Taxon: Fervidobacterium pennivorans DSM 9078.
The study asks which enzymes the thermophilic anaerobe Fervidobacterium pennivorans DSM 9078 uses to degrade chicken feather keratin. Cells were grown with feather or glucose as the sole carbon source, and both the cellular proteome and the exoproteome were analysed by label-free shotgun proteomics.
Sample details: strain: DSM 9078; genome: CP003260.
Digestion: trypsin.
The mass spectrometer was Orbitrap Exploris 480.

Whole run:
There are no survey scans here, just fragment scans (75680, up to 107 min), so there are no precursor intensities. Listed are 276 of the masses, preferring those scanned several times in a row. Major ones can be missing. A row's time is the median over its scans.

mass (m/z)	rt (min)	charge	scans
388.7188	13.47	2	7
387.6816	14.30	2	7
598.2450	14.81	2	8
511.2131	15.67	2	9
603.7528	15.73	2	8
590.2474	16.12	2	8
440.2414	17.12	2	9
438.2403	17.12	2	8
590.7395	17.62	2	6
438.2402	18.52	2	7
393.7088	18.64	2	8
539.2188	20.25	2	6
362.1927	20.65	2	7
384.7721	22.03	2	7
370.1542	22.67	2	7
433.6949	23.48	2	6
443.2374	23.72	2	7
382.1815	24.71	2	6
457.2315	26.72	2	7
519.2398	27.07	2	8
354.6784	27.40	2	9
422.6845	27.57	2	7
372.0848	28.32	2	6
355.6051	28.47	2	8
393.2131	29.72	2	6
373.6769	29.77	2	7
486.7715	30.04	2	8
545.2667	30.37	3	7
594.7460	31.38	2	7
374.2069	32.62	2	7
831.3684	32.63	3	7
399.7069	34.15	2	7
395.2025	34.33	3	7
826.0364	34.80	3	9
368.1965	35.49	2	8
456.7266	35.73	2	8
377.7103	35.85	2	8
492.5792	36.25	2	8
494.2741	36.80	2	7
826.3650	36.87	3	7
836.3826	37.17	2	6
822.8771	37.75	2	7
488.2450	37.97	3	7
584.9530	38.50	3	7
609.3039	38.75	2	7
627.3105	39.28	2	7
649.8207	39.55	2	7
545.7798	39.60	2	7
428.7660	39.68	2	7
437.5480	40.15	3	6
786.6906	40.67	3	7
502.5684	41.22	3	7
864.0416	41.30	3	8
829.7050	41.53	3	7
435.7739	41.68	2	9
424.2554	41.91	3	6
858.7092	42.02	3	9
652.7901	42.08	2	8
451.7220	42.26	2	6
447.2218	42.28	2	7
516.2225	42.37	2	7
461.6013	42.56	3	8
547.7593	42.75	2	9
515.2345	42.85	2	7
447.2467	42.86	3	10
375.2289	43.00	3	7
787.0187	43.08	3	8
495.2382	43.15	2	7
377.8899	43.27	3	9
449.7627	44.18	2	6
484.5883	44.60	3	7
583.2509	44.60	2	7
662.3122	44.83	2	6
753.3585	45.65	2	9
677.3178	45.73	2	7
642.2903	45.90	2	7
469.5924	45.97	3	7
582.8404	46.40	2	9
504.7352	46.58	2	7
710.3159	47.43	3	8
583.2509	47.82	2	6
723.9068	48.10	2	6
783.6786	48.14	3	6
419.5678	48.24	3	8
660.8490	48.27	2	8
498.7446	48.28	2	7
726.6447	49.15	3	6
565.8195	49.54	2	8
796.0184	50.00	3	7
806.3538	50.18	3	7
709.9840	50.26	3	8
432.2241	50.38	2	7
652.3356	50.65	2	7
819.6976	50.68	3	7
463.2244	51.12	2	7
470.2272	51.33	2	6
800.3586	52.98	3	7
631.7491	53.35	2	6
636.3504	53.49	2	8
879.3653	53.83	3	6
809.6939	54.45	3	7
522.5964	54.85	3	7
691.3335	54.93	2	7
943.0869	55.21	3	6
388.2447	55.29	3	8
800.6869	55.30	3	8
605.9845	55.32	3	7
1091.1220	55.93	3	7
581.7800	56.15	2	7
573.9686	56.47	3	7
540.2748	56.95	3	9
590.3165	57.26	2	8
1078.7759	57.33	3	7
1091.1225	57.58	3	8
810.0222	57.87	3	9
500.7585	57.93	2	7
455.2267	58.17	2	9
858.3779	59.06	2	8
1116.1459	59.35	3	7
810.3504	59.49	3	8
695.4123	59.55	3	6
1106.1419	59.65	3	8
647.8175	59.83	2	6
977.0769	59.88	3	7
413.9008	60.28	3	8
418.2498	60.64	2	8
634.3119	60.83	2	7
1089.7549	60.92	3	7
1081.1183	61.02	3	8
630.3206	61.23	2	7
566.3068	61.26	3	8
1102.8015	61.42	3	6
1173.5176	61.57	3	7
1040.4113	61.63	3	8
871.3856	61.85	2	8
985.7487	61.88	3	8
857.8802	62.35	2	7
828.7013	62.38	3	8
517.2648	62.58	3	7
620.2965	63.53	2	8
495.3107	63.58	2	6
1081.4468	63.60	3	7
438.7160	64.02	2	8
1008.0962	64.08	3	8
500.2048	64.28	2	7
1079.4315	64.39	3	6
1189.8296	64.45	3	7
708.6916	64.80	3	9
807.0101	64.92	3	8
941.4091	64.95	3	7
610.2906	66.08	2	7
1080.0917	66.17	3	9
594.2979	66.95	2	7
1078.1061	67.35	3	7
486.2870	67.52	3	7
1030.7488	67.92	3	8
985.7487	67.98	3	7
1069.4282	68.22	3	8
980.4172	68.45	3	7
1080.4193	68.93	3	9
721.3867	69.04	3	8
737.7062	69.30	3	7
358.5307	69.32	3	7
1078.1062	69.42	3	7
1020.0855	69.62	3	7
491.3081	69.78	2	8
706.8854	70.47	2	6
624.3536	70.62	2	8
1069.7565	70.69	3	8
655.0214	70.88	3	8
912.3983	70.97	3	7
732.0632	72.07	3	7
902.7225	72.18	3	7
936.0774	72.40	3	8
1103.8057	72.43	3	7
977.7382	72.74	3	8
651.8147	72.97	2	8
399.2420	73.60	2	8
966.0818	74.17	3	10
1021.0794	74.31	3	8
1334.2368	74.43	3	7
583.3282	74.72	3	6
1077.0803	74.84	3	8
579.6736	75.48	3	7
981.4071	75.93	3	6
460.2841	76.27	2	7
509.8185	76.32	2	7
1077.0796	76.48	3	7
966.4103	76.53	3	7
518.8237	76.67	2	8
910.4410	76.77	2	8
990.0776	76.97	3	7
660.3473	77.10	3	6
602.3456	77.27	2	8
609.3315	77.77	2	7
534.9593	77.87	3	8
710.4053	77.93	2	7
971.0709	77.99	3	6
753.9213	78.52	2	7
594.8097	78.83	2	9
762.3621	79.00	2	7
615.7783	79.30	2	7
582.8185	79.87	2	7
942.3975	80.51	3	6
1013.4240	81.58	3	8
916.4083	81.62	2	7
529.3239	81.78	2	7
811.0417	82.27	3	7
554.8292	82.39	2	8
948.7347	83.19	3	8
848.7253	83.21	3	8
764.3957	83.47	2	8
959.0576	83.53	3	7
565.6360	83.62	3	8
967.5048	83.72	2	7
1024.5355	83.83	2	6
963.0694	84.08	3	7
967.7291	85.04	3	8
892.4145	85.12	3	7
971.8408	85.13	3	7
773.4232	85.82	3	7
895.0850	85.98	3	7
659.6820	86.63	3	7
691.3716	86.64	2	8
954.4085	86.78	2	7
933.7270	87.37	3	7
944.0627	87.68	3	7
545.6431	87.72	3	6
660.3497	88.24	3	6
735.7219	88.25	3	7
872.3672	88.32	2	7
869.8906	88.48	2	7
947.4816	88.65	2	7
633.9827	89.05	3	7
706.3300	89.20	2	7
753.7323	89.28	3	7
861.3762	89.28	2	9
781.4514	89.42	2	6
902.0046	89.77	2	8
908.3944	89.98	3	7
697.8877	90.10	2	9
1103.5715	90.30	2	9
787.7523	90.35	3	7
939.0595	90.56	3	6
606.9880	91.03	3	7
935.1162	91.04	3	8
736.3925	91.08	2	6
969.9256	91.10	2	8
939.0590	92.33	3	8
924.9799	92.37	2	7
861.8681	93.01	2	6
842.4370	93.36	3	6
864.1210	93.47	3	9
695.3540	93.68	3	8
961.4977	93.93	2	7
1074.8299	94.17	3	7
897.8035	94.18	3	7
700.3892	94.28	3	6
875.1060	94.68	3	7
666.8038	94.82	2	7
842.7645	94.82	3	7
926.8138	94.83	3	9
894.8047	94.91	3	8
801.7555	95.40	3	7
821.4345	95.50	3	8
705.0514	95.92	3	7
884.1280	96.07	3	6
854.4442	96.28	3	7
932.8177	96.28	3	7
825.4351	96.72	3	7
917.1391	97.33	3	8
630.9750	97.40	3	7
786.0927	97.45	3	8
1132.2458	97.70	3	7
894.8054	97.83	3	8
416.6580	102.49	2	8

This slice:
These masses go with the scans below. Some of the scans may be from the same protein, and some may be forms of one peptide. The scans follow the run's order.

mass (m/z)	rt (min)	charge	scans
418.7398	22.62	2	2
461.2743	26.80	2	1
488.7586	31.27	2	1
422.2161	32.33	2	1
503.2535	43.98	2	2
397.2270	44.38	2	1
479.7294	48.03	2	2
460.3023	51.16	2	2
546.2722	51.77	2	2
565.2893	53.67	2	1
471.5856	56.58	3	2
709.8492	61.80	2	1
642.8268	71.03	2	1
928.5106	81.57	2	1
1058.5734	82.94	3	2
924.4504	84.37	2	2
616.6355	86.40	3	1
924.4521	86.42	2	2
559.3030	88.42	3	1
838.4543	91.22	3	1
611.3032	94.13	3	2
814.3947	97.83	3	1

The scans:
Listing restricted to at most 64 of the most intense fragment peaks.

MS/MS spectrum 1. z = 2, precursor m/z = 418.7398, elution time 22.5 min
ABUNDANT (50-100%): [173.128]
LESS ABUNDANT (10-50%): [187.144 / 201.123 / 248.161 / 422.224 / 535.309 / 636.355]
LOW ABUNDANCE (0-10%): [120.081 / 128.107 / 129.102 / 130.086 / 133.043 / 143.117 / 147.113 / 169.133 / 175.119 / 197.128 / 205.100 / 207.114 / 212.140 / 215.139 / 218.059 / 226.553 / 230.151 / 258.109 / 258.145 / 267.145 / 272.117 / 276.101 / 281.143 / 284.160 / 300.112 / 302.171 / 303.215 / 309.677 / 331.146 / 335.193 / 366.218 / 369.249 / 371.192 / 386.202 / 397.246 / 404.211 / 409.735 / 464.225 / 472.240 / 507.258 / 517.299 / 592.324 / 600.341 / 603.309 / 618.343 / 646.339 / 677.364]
Peaks accounted for: 129.102 = y1-18; 130.086 = y1-17; 147.113 = y1; 173.128 = a2; 187.144 = internal-LT-28; 197.128 = internal-LT-18; 201.123 = b2; 215.139 = internal-LT; 230.151 = y2-18; 248.161 = y2; 284.160 = b3-18; 302.171 = b3; 309.677 = y6-18^2; 335.193 = y3; 366.218 = y7-18^2; 397.246 = b4-18; 404.211 = y4-18; 409.735 = prec-18^2; 422.224 = y4; 517.299 = y5-18; 535.309 = y5; 618.343 = y6-18; 636.355 = y6
Top hit: SLTISSTK
How sure: very strong
Runners-up: none close
Protein: GLUG motif-containing protein (Ferpe_1998, H9UEV3)

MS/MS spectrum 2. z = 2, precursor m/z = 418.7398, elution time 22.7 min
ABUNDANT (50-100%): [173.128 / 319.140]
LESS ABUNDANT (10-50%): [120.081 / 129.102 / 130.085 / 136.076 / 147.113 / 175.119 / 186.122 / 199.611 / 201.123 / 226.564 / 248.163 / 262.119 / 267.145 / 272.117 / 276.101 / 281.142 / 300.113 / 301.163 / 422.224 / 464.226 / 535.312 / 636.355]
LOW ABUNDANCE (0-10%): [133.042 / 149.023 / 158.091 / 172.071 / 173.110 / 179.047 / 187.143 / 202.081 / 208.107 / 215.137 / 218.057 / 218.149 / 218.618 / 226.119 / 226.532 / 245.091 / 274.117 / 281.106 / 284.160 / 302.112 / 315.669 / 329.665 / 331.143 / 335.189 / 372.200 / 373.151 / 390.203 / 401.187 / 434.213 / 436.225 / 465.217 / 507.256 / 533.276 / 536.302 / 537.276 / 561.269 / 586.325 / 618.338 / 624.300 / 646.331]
Same precursor as scan 1 and at about the same time. Shared peaks include scan 1's b2, y1, y2, y3, y4, y5 and y6.
Peaks accounted for: 129.102 = y1-18; 130.085 = y1-17; 147.113 = y1; 173.128 = a2; 201.123 = b2; 248.163 = y2; 284.160 = b3-18; 335.189 = y3; 422.224 = y4; 535.312 = y5; 636.355 = y6
Top hit: SLTISSTK
How sure: very strong
Runners-up: none close
Protein: GLUG motif-containing protein (Ferpe_1998, H9UEV3)

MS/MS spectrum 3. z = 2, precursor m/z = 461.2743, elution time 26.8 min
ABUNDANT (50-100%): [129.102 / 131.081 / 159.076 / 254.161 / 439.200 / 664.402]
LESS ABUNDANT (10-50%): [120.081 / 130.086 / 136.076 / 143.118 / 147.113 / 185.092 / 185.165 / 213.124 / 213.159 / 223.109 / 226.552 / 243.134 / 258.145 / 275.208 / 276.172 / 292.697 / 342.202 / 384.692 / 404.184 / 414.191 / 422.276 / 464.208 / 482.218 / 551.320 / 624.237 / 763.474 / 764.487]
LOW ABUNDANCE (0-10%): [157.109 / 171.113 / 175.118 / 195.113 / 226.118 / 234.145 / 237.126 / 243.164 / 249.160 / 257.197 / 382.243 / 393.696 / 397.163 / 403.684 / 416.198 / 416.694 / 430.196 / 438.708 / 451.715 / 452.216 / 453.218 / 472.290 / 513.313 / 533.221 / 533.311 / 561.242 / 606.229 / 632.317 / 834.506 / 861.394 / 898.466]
Peaks accounted for: 120.081 = imm(F); 129.102 = y1-18; 130.086 = y1-17; 131.081 = a2; 147.113 = y1; 159.076 = b2; 257.197 = y2-18; 258.145 = b3; 275.208 = y2; 342.202 = internal-VLE; 382.243 = y6^2; 422.276 = y3; 533.311 = y4-18; 551.320 = y4; 664.402 = y5; 763.474 = y6; 834.506 = y7
Top hit: SAVLEFKK
How sure: very strong
Runners-up: none close
Protein: GLUG motif-containing protein (Ferpe_1998, H9UEV3)

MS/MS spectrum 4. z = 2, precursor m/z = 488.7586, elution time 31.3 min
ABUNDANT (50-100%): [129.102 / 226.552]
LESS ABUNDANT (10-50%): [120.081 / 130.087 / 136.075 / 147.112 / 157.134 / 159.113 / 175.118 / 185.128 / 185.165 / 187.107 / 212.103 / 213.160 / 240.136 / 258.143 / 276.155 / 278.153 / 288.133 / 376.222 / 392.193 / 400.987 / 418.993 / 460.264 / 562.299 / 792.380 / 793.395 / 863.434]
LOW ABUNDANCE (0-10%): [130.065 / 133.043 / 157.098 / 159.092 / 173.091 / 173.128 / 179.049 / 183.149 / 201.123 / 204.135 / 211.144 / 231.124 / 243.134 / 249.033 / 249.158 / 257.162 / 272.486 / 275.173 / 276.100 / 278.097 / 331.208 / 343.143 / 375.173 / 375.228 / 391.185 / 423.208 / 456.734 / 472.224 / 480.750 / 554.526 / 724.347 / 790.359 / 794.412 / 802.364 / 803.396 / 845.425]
Peaks accounted for: 129.102 = y1-18; 130.087 = y1-17; 147.112 = y1; 157.134 = a2; 159.092 = imm(W); 185.128 = b2; 257.162 = y2-18; 258.143 = y2-17; 275.173 = y2; 376.222 = y3; 423.208 = y7-18^2; 562.299 = y4; 792.380 = y6; 845.425 = y7-18; 863.434 = y7
Top hit: IATEWTQK
How sure: very strong
Runners-up: none close
Protein: GLUG motif-containing protein (Ferpe_1998, H9UEV3)

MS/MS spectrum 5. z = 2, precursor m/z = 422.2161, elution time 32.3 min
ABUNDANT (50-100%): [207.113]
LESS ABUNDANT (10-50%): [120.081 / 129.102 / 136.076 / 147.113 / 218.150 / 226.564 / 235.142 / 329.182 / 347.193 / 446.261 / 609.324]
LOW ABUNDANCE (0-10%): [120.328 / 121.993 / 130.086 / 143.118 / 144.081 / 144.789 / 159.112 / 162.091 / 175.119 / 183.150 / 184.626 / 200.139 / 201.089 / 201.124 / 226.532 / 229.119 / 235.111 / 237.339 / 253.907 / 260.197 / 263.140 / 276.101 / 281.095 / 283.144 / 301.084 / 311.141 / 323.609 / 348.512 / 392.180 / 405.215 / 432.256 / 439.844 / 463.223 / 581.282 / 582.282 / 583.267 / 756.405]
Peaks accounted for: 120.081 = imm(F); 129.102 = y1-18; 130.086 = y1-17; 136.076 = imm(Y); 147.113 = y1; 200.139 = y2-18; 201.089 = internal-EA; 201.124 = y2-17; 207.113 = a2; 218.150 = y2; 229.119 = internal-VE; 235.111 = b2; 235.142 = internal-YV-28; 263.140 = internal-YV; 283.144 = internal-FY-28; 311.141 = internal-FY; 329.182 = y3-18; 347.193 = y3; 392.180 = internal-YVE; 446.261 = y4; 609.324 = y5
Top hit: SFYVEAK
How sure: very strong
Runners-up: none close
Protein: GLUG motif-containing protein (Ferpe_1998, H9UEV3)

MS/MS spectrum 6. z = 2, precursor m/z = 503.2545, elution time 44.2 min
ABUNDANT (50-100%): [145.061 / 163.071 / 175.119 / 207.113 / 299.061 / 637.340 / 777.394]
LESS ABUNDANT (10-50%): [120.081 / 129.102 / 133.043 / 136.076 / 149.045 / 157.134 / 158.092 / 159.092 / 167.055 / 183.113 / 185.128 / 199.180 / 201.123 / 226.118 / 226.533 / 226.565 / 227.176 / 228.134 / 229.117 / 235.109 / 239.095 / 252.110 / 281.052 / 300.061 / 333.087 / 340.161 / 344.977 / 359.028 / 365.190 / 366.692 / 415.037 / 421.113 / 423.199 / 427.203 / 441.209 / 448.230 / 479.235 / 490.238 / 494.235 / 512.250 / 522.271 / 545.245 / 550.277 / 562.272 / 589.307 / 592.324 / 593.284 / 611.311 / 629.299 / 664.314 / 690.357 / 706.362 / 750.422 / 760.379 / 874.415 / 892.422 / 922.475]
Peaks accounted for: 158.092 = y1-17; 159.092 = imm(W); 175.119 = y1; 201.123 = a2; 229.117 = b2; 490.238 = y3; 589.307 = y4; 690.357 = y5; 777.394 = y6; 874.415 = y7-18; 892.422 = y7
Top hit: IDSTVWER
How sure: very strong
Runners-up: none close
Protein: GLUG motif-containing protein (Ferpe_1998, H9UEV3)

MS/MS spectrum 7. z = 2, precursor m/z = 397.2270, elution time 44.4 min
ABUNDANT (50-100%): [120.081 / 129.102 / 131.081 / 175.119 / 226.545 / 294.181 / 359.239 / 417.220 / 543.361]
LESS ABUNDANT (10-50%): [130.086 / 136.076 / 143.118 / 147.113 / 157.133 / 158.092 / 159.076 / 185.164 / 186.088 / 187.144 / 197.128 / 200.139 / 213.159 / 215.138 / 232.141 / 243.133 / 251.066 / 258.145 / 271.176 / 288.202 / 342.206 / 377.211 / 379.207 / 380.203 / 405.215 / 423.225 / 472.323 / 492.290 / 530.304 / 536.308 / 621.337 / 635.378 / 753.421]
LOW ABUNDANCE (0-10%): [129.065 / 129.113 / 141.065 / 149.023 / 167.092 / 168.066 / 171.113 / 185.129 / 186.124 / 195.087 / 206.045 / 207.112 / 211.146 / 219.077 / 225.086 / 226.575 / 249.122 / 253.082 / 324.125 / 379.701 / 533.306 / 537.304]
Against scan 3, this peptide measures about 128.09 Da lighter. The peaks in common include scan 3's b2, b3 and y1. Shifted by that mass: scan 3's y3 to 294.181 (y2 here), y4 to 423.225 (y3 here), y5 to 536.308 (y4 here), y6 to 635.378 (y5 here).
Peaks accounted for: 120.081 = imm(F); 129.102 = y1-18; 130.086 = y1-17; 131.081 = a2; 141.065 = b2-18; 147.113 = y1; 159.076 = b2; 258.145 = b3; 294.181 = y2; 405.215 = y3-18; 423.225 = y3; 536.308 = y4; 635.378 = y5
Top hit: SAVLEFK
How sure: very strong
Runners-up: none close
Protein: GLUG motif-containing protein (Ferpe_1998, H9UEV3)

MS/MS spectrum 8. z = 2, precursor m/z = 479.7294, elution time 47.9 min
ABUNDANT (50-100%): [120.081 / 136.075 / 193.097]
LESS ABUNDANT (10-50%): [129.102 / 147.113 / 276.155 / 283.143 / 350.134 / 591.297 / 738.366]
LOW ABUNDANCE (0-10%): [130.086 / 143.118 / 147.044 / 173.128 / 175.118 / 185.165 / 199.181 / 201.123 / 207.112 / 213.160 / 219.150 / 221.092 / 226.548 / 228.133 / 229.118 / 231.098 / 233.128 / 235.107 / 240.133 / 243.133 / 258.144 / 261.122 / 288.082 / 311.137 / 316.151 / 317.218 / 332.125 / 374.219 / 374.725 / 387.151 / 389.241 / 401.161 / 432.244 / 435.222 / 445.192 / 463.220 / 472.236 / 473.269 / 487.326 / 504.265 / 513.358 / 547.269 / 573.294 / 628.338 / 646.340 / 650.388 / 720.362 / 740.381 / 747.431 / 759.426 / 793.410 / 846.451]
Peaks accounted for: 120.081 = imm(F); 129.102 = y1-18; 130.086 = y1-17; 136.075 = imm(Y); 147.113 = y1; 193.097 = a2; 201.123 = internal-DI-28; 207.112 = internal-FS-28; 221.092 = b2; 229.118 = internal-DI; 235.107 = internal-FS; 243.133 = internal-IE; 258.144 = y2-18; 276.155 = y2; 283.143 = internal-YF-28; 311.137 = internal-YF; 316.151 = internal-SDI; 332.125 = internal-FSD-18; 350.134 = internal-FSD; 389.241 = y3; 445.192 = internal-SDIE; 463.220 = internal-FSDI; 504.265 = y4; 591.297 = y5; 720.362 = y6-18; 738.366 = y6
Top hit: GYFSDIEK
How sure: very strong
Runners-up: none close
Protein: GLUG motif-containing protein (Ferpe_1998, H9UEV3)

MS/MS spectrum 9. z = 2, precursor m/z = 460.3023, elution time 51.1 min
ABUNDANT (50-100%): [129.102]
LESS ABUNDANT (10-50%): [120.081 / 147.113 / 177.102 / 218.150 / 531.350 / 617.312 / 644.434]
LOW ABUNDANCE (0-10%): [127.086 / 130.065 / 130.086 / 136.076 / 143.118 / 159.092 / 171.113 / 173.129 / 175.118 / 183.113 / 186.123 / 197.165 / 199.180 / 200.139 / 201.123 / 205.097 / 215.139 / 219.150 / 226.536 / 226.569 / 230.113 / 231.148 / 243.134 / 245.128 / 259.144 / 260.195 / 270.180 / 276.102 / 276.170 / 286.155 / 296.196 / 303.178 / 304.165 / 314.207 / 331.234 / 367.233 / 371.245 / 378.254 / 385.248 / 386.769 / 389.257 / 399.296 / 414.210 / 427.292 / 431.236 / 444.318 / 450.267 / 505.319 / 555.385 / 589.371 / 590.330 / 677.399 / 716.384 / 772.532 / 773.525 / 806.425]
Peaks accounted for: 120.081 = imm(F); 129.102 = y1-18; 130.086 = y1-17; 147.113 = y1; 200.139 = y2-18; 201.123 = y2-17; 218.150 = y2; 259.144 = b2-17; 276.170 = b2; 314.207 = y3-17; 331.234 = y3; 371.245 = b3-18; 378.254 = y7-17^2; 385.248 = internal-SLIA; 386.769 = y7^2; 389.257 = b3; 427.292 = y4-17; 444.318 = y4; 531.350 = y5; 589.371 = b5; 644.434 = y6; 772.532 = y7
Top hit: FKISLIAK
How sure: very strong
Runners-up: none close
Protein: GLUG motif-containing protein (Ferpe_1998, H9UEV3)

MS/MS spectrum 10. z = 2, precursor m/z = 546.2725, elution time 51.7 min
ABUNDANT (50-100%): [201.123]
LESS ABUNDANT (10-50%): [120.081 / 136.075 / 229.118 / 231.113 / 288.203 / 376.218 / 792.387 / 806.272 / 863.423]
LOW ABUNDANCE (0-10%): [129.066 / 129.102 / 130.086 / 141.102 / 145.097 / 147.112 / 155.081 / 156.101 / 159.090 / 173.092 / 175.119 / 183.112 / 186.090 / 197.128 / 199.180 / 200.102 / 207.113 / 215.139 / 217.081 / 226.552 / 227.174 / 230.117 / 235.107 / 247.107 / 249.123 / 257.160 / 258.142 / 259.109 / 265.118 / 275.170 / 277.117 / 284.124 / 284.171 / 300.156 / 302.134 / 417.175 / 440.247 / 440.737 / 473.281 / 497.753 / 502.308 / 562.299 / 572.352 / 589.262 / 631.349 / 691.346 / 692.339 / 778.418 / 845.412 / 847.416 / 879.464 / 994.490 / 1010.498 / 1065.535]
Compared with scan 4, this peptide measures about 115.03 Da heavier. The peaks in common include that scan's y1, y2, y3, y4, y6 and y7. Moved by the same mass: that scan's b2 to 300.156 (b3 here).
Peaks accounted for: 129.102 = y1-18; 130.086 = y1-17; 145.097 = internal-AT-28; 147.112 = y1; 155.081 = internal-AT-18; 159.090 = imm(W); 173.092 = internal-AT; 201.123 = a2; 229.118 = b2; 257.160 = y2-18; 258.142 = y2-17; 275.170 = y2; 284.124 = internal-ATE-18; 300.156 = b3; 302.134 = internal-ATE; 376.218 = y3; 417.175 = internal-TEW; 562.299 = y4; 691.346 = y5; 792.387 = y6; 845.412 = y7-18; 863.423 = y7
Top hit: DIATEWTQK
How sure: very strong
Runners-up: none close
Protein: GLUG motif-containing protein (Ferpe_1998, H9UEV3)

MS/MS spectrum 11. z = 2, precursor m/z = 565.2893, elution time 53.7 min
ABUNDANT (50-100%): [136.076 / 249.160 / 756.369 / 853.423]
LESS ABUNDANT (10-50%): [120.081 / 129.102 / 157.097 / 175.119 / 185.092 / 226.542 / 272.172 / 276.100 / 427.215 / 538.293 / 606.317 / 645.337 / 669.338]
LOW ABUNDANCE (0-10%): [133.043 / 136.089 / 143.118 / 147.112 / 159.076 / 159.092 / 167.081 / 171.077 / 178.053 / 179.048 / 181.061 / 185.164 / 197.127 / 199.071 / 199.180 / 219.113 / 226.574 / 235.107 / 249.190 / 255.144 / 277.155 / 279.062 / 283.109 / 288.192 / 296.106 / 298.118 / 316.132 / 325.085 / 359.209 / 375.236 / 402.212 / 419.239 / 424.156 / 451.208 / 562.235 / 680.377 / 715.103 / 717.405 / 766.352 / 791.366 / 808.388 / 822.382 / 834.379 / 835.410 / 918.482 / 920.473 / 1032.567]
Peaks accounted for: 136.076 = imm(Y); 157.097 = internal-PS-28; 167.081 = internal-PS-18; 175.119 = y1; 185.092 = internal-PS; 249.160 = a2; 277.155 = b2; 316.132 = internal-PSM; 375.236 = y3; 427.215 = y7^2; 538.293 = y4; 669.338 = y5; 756.369 = y6; 835.410 = y7-18; 853.423 = y7
Top hit: LYPSMYTVR
How sure: very strong
Runners-up: none close
Protein: GLUG motif-containing protein (Ferpe_1998, H9UEV3)

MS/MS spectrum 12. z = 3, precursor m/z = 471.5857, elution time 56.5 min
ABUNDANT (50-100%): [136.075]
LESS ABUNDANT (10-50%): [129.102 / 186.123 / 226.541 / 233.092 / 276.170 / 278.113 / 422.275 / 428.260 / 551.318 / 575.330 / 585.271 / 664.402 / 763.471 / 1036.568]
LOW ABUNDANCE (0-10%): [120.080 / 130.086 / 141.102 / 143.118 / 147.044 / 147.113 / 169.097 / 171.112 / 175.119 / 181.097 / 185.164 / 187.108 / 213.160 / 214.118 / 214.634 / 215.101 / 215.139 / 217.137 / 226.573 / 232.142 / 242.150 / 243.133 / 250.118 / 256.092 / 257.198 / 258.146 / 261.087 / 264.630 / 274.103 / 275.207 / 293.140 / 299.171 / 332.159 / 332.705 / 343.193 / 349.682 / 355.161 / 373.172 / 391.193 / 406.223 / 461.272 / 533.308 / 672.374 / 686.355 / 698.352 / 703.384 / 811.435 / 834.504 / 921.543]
Relative to scan 3, this peptide measures about 491.20 Da heavier. Shared peaks include scan 3's y1, y2, y3, y4, y5, y6 and y7.
Peaks accounted for: 120.080 = imm(F); 129.102 = y1-18; 130.086 = y1-17; 136.075 = imm(Y); 143.118 = internal-AV-28; 147.113 = y1; 171.112 = internal-AV; 185.164 = internal-VL-28; 186.123 = internal-NV-28; 187.108 = internal-VD-28; 213.160 = internal-VL; 214.118 = internal-NV; 215.101 = internal-VD; 215.139 = internal-LE-28; 243.133 = internal-LE; 250.118 = a2; 256.092 = internal-DSA-18; 257.198 = y2-18; 258.146 = internal-SAV; 261.087 = b2-17; 274.103 = internal-DSA; 275.207 = y2; 276.170 = internal-FK; 278.113 = b2; 332.705 = y5^2; 373.172 = internal-VDSA; 422.275 = y3; 461.272 = y8^2; 533.308 = y4-18; 551.318 = y4; 664.402 = y5; 763.471 = y6; 834.504 = y7; 921.543 = y8; 1036.568 = y9
Top hit: YNVDSAVLEFKK
How sure: very strong
Runners-up: none close
Protein: GLUG motif-containing protein (Ferpe_1998, H9UEV3)

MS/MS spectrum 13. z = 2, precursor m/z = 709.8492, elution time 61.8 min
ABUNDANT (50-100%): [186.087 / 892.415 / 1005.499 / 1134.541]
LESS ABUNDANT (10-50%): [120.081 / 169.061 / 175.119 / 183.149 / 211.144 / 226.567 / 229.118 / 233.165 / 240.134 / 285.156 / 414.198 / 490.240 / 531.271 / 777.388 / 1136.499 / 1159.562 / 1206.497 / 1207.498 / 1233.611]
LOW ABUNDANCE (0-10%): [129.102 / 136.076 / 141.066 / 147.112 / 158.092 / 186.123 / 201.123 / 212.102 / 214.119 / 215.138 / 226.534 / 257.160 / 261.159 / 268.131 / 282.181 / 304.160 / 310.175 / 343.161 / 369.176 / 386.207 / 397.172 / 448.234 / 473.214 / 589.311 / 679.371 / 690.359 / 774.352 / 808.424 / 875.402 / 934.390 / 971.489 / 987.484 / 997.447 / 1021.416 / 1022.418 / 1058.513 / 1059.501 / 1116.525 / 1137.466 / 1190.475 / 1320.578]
Relative to scan 6, this peptide measures about 413.19 Da heavier. Recurring here: that scan's y1, y3, y4, y5, y6 and y7.
Peaks accounted for: 158.092 = a2; 169.061 = b2-17; 175.119 = y1; 186.087 = b2; 186.123 = internal-NV-28; 201.123 = internal-TV; 214.119 = internal-NV; 229.118 = internal-VE; 257.160 = a3; 268.131 = b3-17; 285.156 = b3; 304.160 = y2; 343.161 = internal-NVE; 397.172 = b4-17; 414.198 = b4; 473.214 = y3-17; 490.240 = y3; 589.311 = y4; 690.359 = y5; 777.388 = y6; 892.415 = y7; 987.484 = y8-18; 1005.499 = y8; 1116.525 = y9-18; 1134.541 = y9; 1233.611 = y10
Top hit: ANVEIDSTVWER
How sure: very strong
Runners-up: none close
Protein: GLUG motif-containing protein (Ferpe_1998, H9UEV3)
Looks chimeric with: FLTSYEQQLYK (2+), giving 147.112 = y1; 261.159 = b2; 310.175 = y2; 808.424 = y6; 971.489 = y7; 1058.513 = y8; 1159.562 = y9

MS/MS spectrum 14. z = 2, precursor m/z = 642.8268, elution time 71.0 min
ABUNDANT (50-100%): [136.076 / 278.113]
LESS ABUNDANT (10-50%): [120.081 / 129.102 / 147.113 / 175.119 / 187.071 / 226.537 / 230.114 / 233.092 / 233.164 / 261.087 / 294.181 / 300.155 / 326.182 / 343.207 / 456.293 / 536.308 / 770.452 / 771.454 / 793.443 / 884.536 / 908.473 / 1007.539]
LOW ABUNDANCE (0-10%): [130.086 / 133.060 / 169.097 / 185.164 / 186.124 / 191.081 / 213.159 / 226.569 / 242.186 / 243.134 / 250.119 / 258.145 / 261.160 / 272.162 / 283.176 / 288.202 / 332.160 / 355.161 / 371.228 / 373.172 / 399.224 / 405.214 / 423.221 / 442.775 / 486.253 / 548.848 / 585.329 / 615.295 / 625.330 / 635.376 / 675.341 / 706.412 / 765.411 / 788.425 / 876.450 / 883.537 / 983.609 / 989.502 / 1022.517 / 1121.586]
Relative to scan 12, this peptide measures about 128.10 Da lighter. Shared peaks include scan 12's b2 and y1. Moved by the same mass: that scan's y3 to 294.181 (y2 here), y4 to 423.221 (y3 here), y5 to 536.308 (y4 here), y6 to 635.376 (y5 here), y7 to 706.412 (y6 here).
Peaks accounted for: 120.081 = imm(F); 129.102 = y1-18; 130.086 = y1-17; 136.076 = imm(Y); 147.113 = y1; 185.164 = internal-VL-28; 213.159 = internal-VL; 243.134 = internal-LE; 250.119 = a2; 258.145 = internal-SAV; 261.087 = b2-17; 278.113 = b2; 294.181 = y2; 371.228 = internal-SAVL; 373.172 = internal-VDSA; 405.214 = y3-18; 423.221 = y3; 536.308 = y4; 635.376 = y5; 706.412 = y6; 793.443 = y7; 908.473 = y8; 1007.539 = y9; 1121.586 = y10
Top hit: YNVDSAVLEFK
How sure: very strong
Runners-up: none close
Protein: GLUG motif-containing protein (Ferpe_1998, H9UEV3)

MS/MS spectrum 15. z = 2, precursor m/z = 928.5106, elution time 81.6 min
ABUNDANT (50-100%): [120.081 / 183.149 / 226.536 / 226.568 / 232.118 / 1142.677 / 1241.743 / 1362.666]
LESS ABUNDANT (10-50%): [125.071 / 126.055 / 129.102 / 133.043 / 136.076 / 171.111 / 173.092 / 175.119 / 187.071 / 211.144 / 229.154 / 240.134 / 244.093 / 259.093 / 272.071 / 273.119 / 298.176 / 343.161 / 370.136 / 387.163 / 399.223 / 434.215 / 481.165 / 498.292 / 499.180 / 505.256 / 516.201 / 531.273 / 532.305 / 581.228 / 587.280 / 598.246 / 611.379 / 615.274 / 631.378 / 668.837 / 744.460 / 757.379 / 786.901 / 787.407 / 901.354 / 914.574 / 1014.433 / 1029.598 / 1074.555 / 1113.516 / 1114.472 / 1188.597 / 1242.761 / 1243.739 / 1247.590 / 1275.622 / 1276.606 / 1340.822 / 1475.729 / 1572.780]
Peaks accounted for: 129.102 = y1-18; 273.119 = b3; 343.161 = internal-NEV; 370.136 = b4-17; 387.163 = b4; 399.223 = internal-IDGI; 499.180 = b5-17; 516.201 = b5; 532.305 = y5; 587.280 = a6; 598.246 = b6-17; 615.274 = b6; 631.378 = y6; 744.460 = y7; 914.574 = y9; 1029.598 = y10; 1142.677 = y11; 1241.743 = y12; 1340.822 = y13
Top hit: TGNNEVVIDGILVNGTLK
How sure: very strong
Runners-up: none close
Protein: GLUG motif-containing protein (Ferpe_1998, H9UEV3)

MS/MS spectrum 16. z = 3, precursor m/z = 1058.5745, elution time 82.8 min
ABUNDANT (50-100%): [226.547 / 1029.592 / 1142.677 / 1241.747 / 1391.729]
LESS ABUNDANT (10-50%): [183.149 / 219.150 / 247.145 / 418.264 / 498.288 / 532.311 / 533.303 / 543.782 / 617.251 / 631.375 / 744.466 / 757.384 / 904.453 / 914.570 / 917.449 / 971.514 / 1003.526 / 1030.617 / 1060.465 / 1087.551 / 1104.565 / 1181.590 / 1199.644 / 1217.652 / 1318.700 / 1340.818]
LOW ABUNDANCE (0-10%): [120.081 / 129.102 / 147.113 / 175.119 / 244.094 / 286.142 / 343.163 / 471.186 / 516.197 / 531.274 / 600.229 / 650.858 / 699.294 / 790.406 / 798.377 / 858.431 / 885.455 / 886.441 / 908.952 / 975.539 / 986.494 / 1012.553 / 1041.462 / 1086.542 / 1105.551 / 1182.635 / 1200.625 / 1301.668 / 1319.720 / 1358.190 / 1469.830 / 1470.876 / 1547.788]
Against scan 15, the neutral mass is about 1317.70 Da heavier. The peaks in common include scan 15's y5, y6, y7, y9, y10, y11, y12 and y13.
Peaks accounted for: 120.081 = imm(F); 129.102 = y1-18; 147.113 = y1; 219.150 = a2; 244.094 = internal-EN; 247.145 = b2; 286.142 = internal-IDG; 343.163 = internal-ENV; 418.264 = y4; 532.311 = y5; 543.782 = b10-18^2; 631.375 = y6; 650.858 = b12-18^2; 744.466 = y7; 790.406 = b7; 886.441 = b8-18; 904.453 = b8; 908.952 = b17-17^2; 914.570 = y9; 917.449 = b17^2; 986.494 = b9-17; 1003.526 = b9; 1012.553 = y10-17; 1029.592 = y10; 1086.542 = b10-18; 1087.551 = b10-17; 1104.565 = b10; 1142.677 = y11; 1199.644 = b11-18; 1200.625 = b11-17; 1217.652 = b11; 1241.747 = y12; 1301.668 = b12-17; 1318.700 = b12; 1340.818 = y13; 1469.830 = y14
Top hit: VFTGQKENVTITTGNNEVVIDGILVNGTLK
How sure: very strong
Runners-up: none close
Protein: GLUG motif-containing protein (Ferpe_1998, H9UEV3)

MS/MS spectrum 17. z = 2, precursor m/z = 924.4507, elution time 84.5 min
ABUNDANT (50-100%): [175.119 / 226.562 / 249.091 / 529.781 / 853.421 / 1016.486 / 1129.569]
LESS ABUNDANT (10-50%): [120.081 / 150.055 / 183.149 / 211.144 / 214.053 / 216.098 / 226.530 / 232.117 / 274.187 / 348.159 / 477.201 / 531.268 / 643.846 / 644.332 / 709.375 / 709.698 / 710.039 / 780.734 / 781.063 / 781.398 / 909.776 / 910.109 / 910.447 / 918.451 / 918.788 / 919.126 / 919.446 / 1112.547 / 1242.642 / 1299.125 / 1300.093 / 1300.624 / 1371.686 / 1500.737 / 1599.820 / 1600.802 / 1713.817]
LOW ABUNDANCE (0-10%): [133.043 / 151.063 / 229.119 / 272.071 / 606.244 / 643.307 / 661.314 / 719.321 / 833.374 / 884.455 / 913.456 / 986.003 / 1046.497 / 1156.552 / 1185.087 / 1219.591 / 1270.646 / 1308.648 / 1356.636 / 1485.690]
Peaks accounted for: 175.119 = y1; 249.091 = b2; 274.187 = y2; 348.159 = b3; 477.201 = b4; 606.244 = b5; 719.321 = b6; 853.421 = y7; 1016.486 = y8; 1112.547 = y9-17; 1129.569 = y9; 1242.642 = y10; 1371.686 = y11; 1500.737 = y12; 1599.820 = y13
Top hit: TM(ox)VEELLYPSMYTVR
How sure: very strong
Runners-up: none close
Protein: GLUG motif-containing protein (Ferpe_1998, H9UEV3)

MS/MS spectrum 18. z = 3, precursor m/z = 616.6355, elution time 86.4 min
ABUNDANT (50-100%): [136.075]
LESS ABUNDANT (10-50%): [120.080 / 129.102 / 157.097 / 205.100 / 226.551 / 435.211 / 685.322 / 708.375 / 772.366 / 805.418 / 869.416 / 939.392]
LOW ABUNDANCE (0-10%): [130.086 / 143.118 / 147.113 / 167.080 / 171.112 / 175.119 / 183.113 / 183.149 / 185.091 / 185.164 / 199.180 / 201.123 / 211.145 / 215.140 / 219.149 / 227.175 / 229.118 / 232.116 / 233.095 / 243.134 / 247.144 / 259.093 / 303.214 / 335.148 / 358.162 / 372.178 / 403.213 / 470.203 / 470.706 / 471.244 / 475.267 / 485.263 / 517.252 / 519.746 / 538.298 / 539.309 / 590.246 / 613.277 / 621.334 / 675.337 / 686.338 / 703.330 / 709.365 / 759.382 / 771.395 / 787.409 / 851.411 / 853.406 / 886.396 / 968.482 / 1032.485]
Peaks accounted for: 136.075 = imm(Y); 175.119 = y1; 205.100 = a2; 233.095 = b2; 358.162 = internal-VEE; 372.178 = internal-EEL; 403.213 = y7-64^2; 435.211 = y7^2; 471.244 = internal-VEEL; 485.263 = internal-EELL; 538.298 = y4; 590.246 = b5; 621.334 = y5-64; 675.337 = a6; 703.330 = b6; 772.366 = y6; 805.418 = y7-64; 851.411 = y7-18; 869.416 = y7; 968.482 = y8-64; 1032.485 = y8
Top hit: TMVEELLYPSM(ox)YTVR
How sure: very strong
Runners-up: none close
Protein: GLUG motif-containing protein (Ferpe_1998, H9UEV3)

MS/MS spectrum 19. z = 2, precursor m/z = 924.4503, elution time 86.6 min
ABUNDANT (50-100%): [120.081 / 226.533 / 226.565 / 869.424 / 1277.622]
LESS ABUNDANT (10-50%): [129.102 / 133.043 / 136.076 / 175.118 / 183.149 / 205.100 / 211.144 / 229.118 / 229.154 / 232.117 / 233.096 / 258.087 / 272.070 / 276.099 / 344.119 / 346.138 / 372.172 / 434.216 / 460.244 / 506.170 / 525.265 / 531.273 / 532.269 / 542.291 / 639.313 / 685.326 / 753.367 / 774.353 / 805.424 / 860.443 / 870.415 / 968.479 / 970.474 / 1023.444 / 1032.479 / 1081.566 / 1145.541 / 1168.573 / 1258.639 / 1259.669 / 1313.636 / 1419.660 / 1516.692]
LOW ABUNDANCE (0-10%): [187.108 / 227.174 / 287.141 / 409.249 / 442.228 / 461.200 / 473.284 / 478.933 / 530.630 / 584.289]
The same neutral mass as scan 18, in a different charge state and at about the same time. The peaks in common include that scan's b2, y1, y7 and y8.
Peaks accounted for: 136.076 = imm(Y); 175.118 = y1; 205.100 = a2; 233.096 = b2; 461.200 = b4; 685.326 = y5; 869.424 = y7; 968.479 = y8-64; 1032.479 = y8; 1081.566 = y9-64; 1145.541 = b10-18; 1258.639 = y10
Top hit: TMVEELLYPSM(ox)YTVR
How sure: very strong
Runners-up: none close
Protein: GLUG motif-containing protein (Ferpe_1998, H9UEV3)

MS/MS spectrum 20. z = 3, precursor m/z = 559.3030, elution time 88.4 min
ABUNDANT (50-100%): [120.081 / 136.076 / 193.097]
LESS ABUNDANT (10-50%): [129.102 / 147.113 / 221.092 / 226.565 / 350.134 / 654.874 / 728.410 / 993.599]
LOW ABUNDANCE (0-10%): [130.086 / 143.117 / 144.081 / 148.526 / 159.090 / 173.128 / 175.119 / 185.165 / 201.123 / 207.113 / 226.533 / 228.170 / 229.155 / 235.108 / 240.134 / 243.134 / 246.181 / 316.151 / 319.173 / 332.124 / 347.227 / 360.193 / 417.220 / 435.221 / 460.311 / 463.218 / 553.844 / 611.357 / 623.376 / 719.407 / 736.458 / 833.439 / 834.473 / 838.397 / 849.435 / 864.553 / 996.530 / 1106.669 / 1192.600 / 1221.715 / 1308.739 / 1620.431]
Compared with scan 8, the neutral mass is about 717.44 Da heavier. Recurring here: scan 8's b2 and y1. Shifted by that mass: scan 8's y2 to 993.599 (y8 here), y4 to 1221.715 (y10 here), y5 to 1308.739 (y11 here).
Peaks accounted for: 120.081 = imm(F); 129.102 = y1-18; 130.086 = y1-17; 136.076 = imm(Y); 147.113 = y1; 173.128 = internal-TV-28; 193.097 = a2; 201.123 = internal-TV; 207.113 = internal-FS-28; 221.092 = b2; 228.170 = y2-18; 229.155 = y2-17; 235.108 = internal-FS; 243.134 = internal-IE; 246.181 = y2; 316.151 = internal-SDI; 332.124 = internal-FSD-18; 347.227 = y3; 350.134 = internal-FSD; 460.311 = y4; 463.218 = internal-FSDI; 553.844 = y9^2; 611.357 = y10^2; 623.376 = y5; 654.874 = y11^2; 719.407 = y12-18^2; 728.410 = y12^2; 736.458 = y6; 864.553 = y7; 993.599 = y8; 1221.715 = y10; 1308.739 = y11
Top hit: GYFSDIEKIYLTVK
How sure: very strong
Runners-up: none close
Protein: GLUG motif-containing protein (Ferpe_1998, H9UEV3)

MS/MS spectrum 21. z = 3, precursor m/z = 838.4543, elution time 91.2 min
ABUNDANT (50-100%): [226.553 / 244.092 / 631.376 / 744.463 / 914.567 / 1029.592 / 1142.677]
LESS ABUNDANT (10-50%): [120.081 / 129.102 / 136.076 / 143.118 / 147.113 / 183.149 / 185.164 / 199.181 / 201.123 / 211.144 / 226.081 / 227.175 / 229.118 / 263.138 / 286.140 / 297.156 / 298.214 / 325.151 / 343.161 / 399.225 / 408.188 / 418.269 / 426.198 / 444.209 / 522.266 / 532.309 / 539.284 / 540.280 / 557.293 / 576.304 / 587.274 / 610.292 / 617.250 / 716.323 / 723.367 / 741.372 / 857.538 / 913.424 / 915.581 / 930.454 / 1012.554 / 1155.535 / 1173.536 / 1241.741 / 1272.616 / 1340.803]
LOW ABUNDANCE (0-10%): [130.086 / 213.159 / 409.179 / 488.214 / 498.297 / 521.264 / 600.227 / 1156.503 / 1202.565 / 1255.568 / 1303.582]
Against scan 15, this peptide measures about 657.33 Da heavier. Shared peaks include scan 15's y5, y6, y7, y9, y10, y11, y12 and y13. Moved by the same mass: that scan's b3 to 930.454 (b9 here), b5 to 1173.536 (b11 here), b6 to 1272.616 (b12 here).
Peaks accounted for: 129.102 = y1-18; 130.086 = y1-17; 147.113 = y1; 185.164 = internal-VI-28; 199.181 = internal-IL-28; 201.123 = y4-17^2; 213.159 = internal-VI; 226.081 = b2-18; 227.175 = internal-IL; 229.118 = internal-EV; 244.092 = b2; 286.140 = internal-IDG; 325.151 = b3-18; 343.161 = b3; 399.225 = internal-IDGI; 418.269 = y4; 426.198 = b4-18; 444.209 = b4; 532.309 = y5; 539.284 = b5-18; 557.293 = b5; 631.376 = y6; 741.372 = b7-18; 744.463 = y7; 857.538 = y8; 913.424 = b9-17; 914.567 = y9; 930.454 = b9; 1029.592 = y10; 1142.677 = y11; 1155.535 = b11-18; 1156.503 = b11-17; 1173.536 = b11; 1241.741 = y12; 1255.568 = b12-17; 1272.616 = b12; 1340.803 = y13
Top hit: ENVTITTGNNEVVIDGILVNGTLK
How sure: very strong
Runners-up: none close
Protein: GLUG motif-containing protein (Ferpe_1998, H9UEV3)

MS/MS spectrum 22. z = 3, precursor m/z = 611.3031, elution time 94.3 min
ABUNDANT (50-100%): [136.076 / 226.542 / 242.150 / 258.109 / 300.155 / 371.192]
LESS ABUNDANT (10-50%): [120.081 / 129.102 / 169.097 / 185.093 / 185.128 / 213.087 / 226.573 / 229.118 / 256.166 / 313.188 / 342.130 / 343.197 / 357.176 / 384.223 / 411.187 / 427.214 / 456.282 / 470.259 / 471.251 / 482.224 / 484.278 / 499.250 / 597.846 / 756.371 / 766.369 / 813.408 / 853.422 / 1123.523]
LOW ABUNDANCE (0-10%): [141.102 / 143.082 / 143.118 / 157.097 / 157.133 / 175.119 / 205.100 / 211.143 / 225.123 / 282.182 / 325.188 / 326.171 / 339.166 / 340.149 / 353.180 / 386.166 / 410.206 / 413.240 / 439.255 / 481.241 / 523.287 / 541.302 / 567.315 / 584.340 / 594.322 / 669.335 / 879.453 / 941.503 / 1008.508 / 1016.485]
Relative to scan 18, this peptide measures about 16.00 Da lighter. Shared peaks include that scan's y1. Shifted by that mass, divided by the ion's charge: that scan's y6 to 756.371, y7 to 853.422, y7^2 to 427.214, y8 to 1016.485.
Peaks accounted for: 136.076 = imm(Y); 175.119 = y1; 205.100 = a2; 326.171 = y5-18^2; 427.214 = y7^2; 669.335 = y5; 756.371 = y6; 853.422 = y7; 1016.485 = y8
Top hit: TMVEELLYPSMYTVR
How sure: strong
Runners-up: none close
Protein: GLUG motif-containing protein (Ferpe_1998, H9UEV3)

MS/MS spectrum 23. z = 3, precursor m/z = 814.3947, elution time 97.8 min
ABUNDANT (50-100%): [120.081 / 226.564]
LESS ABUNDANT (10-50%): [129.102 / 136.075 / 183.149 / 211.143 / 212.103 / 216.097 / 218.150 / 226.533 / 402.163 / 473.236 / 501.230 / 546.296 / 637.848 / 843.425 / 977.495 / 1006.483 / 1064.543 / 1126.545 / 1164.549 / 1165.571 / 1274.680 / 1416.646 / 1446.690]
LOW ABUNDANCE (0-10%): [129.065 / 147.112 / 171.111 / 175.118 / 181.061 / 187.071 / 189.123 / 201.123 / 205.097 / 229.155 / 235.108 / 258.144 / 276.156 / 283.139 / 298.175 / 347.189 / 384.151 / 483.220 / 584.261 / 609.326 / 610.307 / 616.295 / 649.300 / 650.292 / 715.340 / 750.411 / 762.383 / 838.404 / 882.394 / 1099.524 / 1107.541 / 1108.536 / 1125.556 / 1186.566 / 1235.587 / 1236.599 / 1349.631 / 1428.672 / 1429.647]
Compared with scan 5, the neutral mass is about 1597.74 Da heavier. The peaks in common include that scan's y1, y2, y3 and y5.
Peaks accounted for: 120.081 = imm(F); 129.102 = y1-18; 136.075 = imm(Y); 147.112 = y1; 201.123 = y2-17; 216.097 = b2; 218.150 = y2; 283.139 = internal-PNA; 347.189 = y3; 483.220 = internal-FSFT; 609.326 = y5; 715.340 = y13-17^2; 843.425 = y7; 882.394 = b8; 1006.483 = y8; 1107.541 = y9; 1108.536 = y9 13C; 1164.549 = y10; 1235.587 = y11; 1236.599 = y11 13C; 1349.631 = y12; 1428.672 = y13-18; 1429.647 = y13-17; 1446.690 = y13
Top hit: TNPSFSFTLPNAGTYSFYVEAK
How sure: very strong
Runners-up: none close
Protein: GLUG motif-containing protein (Ferpe_1998, H9UEV3)

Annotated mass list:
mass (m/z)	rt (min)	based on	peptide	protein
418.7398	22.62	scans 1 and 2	SLTISSTK	GLUG motif-containing protein (H9UEV3)
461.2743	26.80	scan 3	SAVLEFKK	GLUG motif-containing protein (H9UEV3)
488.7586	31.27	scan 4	IATEWTQK	GLUG motif-containing protein (H9UEV3)
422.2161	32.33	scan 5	SFYVEAK	GLUG motif-containing protein (H9UEV3)
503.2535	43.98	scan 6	IDSTVWER	GLUG motif-containing protein (H9UEV3)
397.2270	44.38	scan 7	SAVLEFK	GLUG motif-containing protein (H9UEV3)
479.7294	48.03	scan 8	GYFSDIEK	GLUG motif-containing protein (H9UEV3)
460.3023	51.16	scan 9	FKISLIAK	GLUG motif-containing protein (H9UEV3)
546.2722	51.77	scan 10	DIATEWTQK	GLUG motif-containing protein (H9UEV3)
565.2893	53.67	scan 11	LYPSMYTVR	GLUG motif-containing protein (H9UEV3)
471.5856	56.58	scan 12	YNVDSAVLEFKK	GLUG motif-containing protein (H9UEV3)
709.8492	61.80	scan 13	ANVEIDSTVWER	GLUG motif-containing protein (H9UEV3)
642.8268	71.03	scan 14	YNVDSAVLEFK	GLUG motif-containing protein (H9UEV3)
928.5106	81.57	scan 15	TGNNEVVIDGILVNGTLK	GLUG motif-containing protein (H9UEV3)
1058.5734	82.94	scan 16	VFTGQKENVTITTGNNEVVIDGILVNGTLK	GLUG motif-containing protein (H9UEV3)
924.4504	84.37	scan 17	TM(ox)VEELLYPSMYTVR	GLUG motif-containing protein (H9UEV3)
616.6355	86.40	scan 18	TMVEELLYPSM(ox)YTVR	GLUG motif-containing protein (H9UEV3)
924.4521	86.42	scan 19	TMVEELLYPSM(ox)YTVR	GLUG motif-containing protein (H9UEV3)
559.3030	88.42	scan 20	GYFSDIEKIYLTVK	GLUG motif-containing protein (H9UEV3)
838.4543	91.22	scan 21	ENVTITTGNNEVVIDGILVNGTLK	GLUG motif-containing protein (H9UEV3)
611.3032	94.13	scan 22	TMVEELLYPSMYTVR	GLUG motif-containing protein (H9UEV3)
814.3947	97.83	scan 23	TNPSFSFTLPNAGTYSFYVEAK	GLUG motif-containing protein (H9UEV3)

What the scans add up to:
- Scans 1, 2, 3, 4, 5, 6, 7, 8, 9, 10, 11, 12, 13, 14, 15, 16, 17, 18, 19, 20, 21, 22 and 23: 19 peptides of GLUG motif-containing protein (Ferpe_1998, H9UEV3). These scans cover residues 52-65, 81-102 and 109-202 of its 785 residues.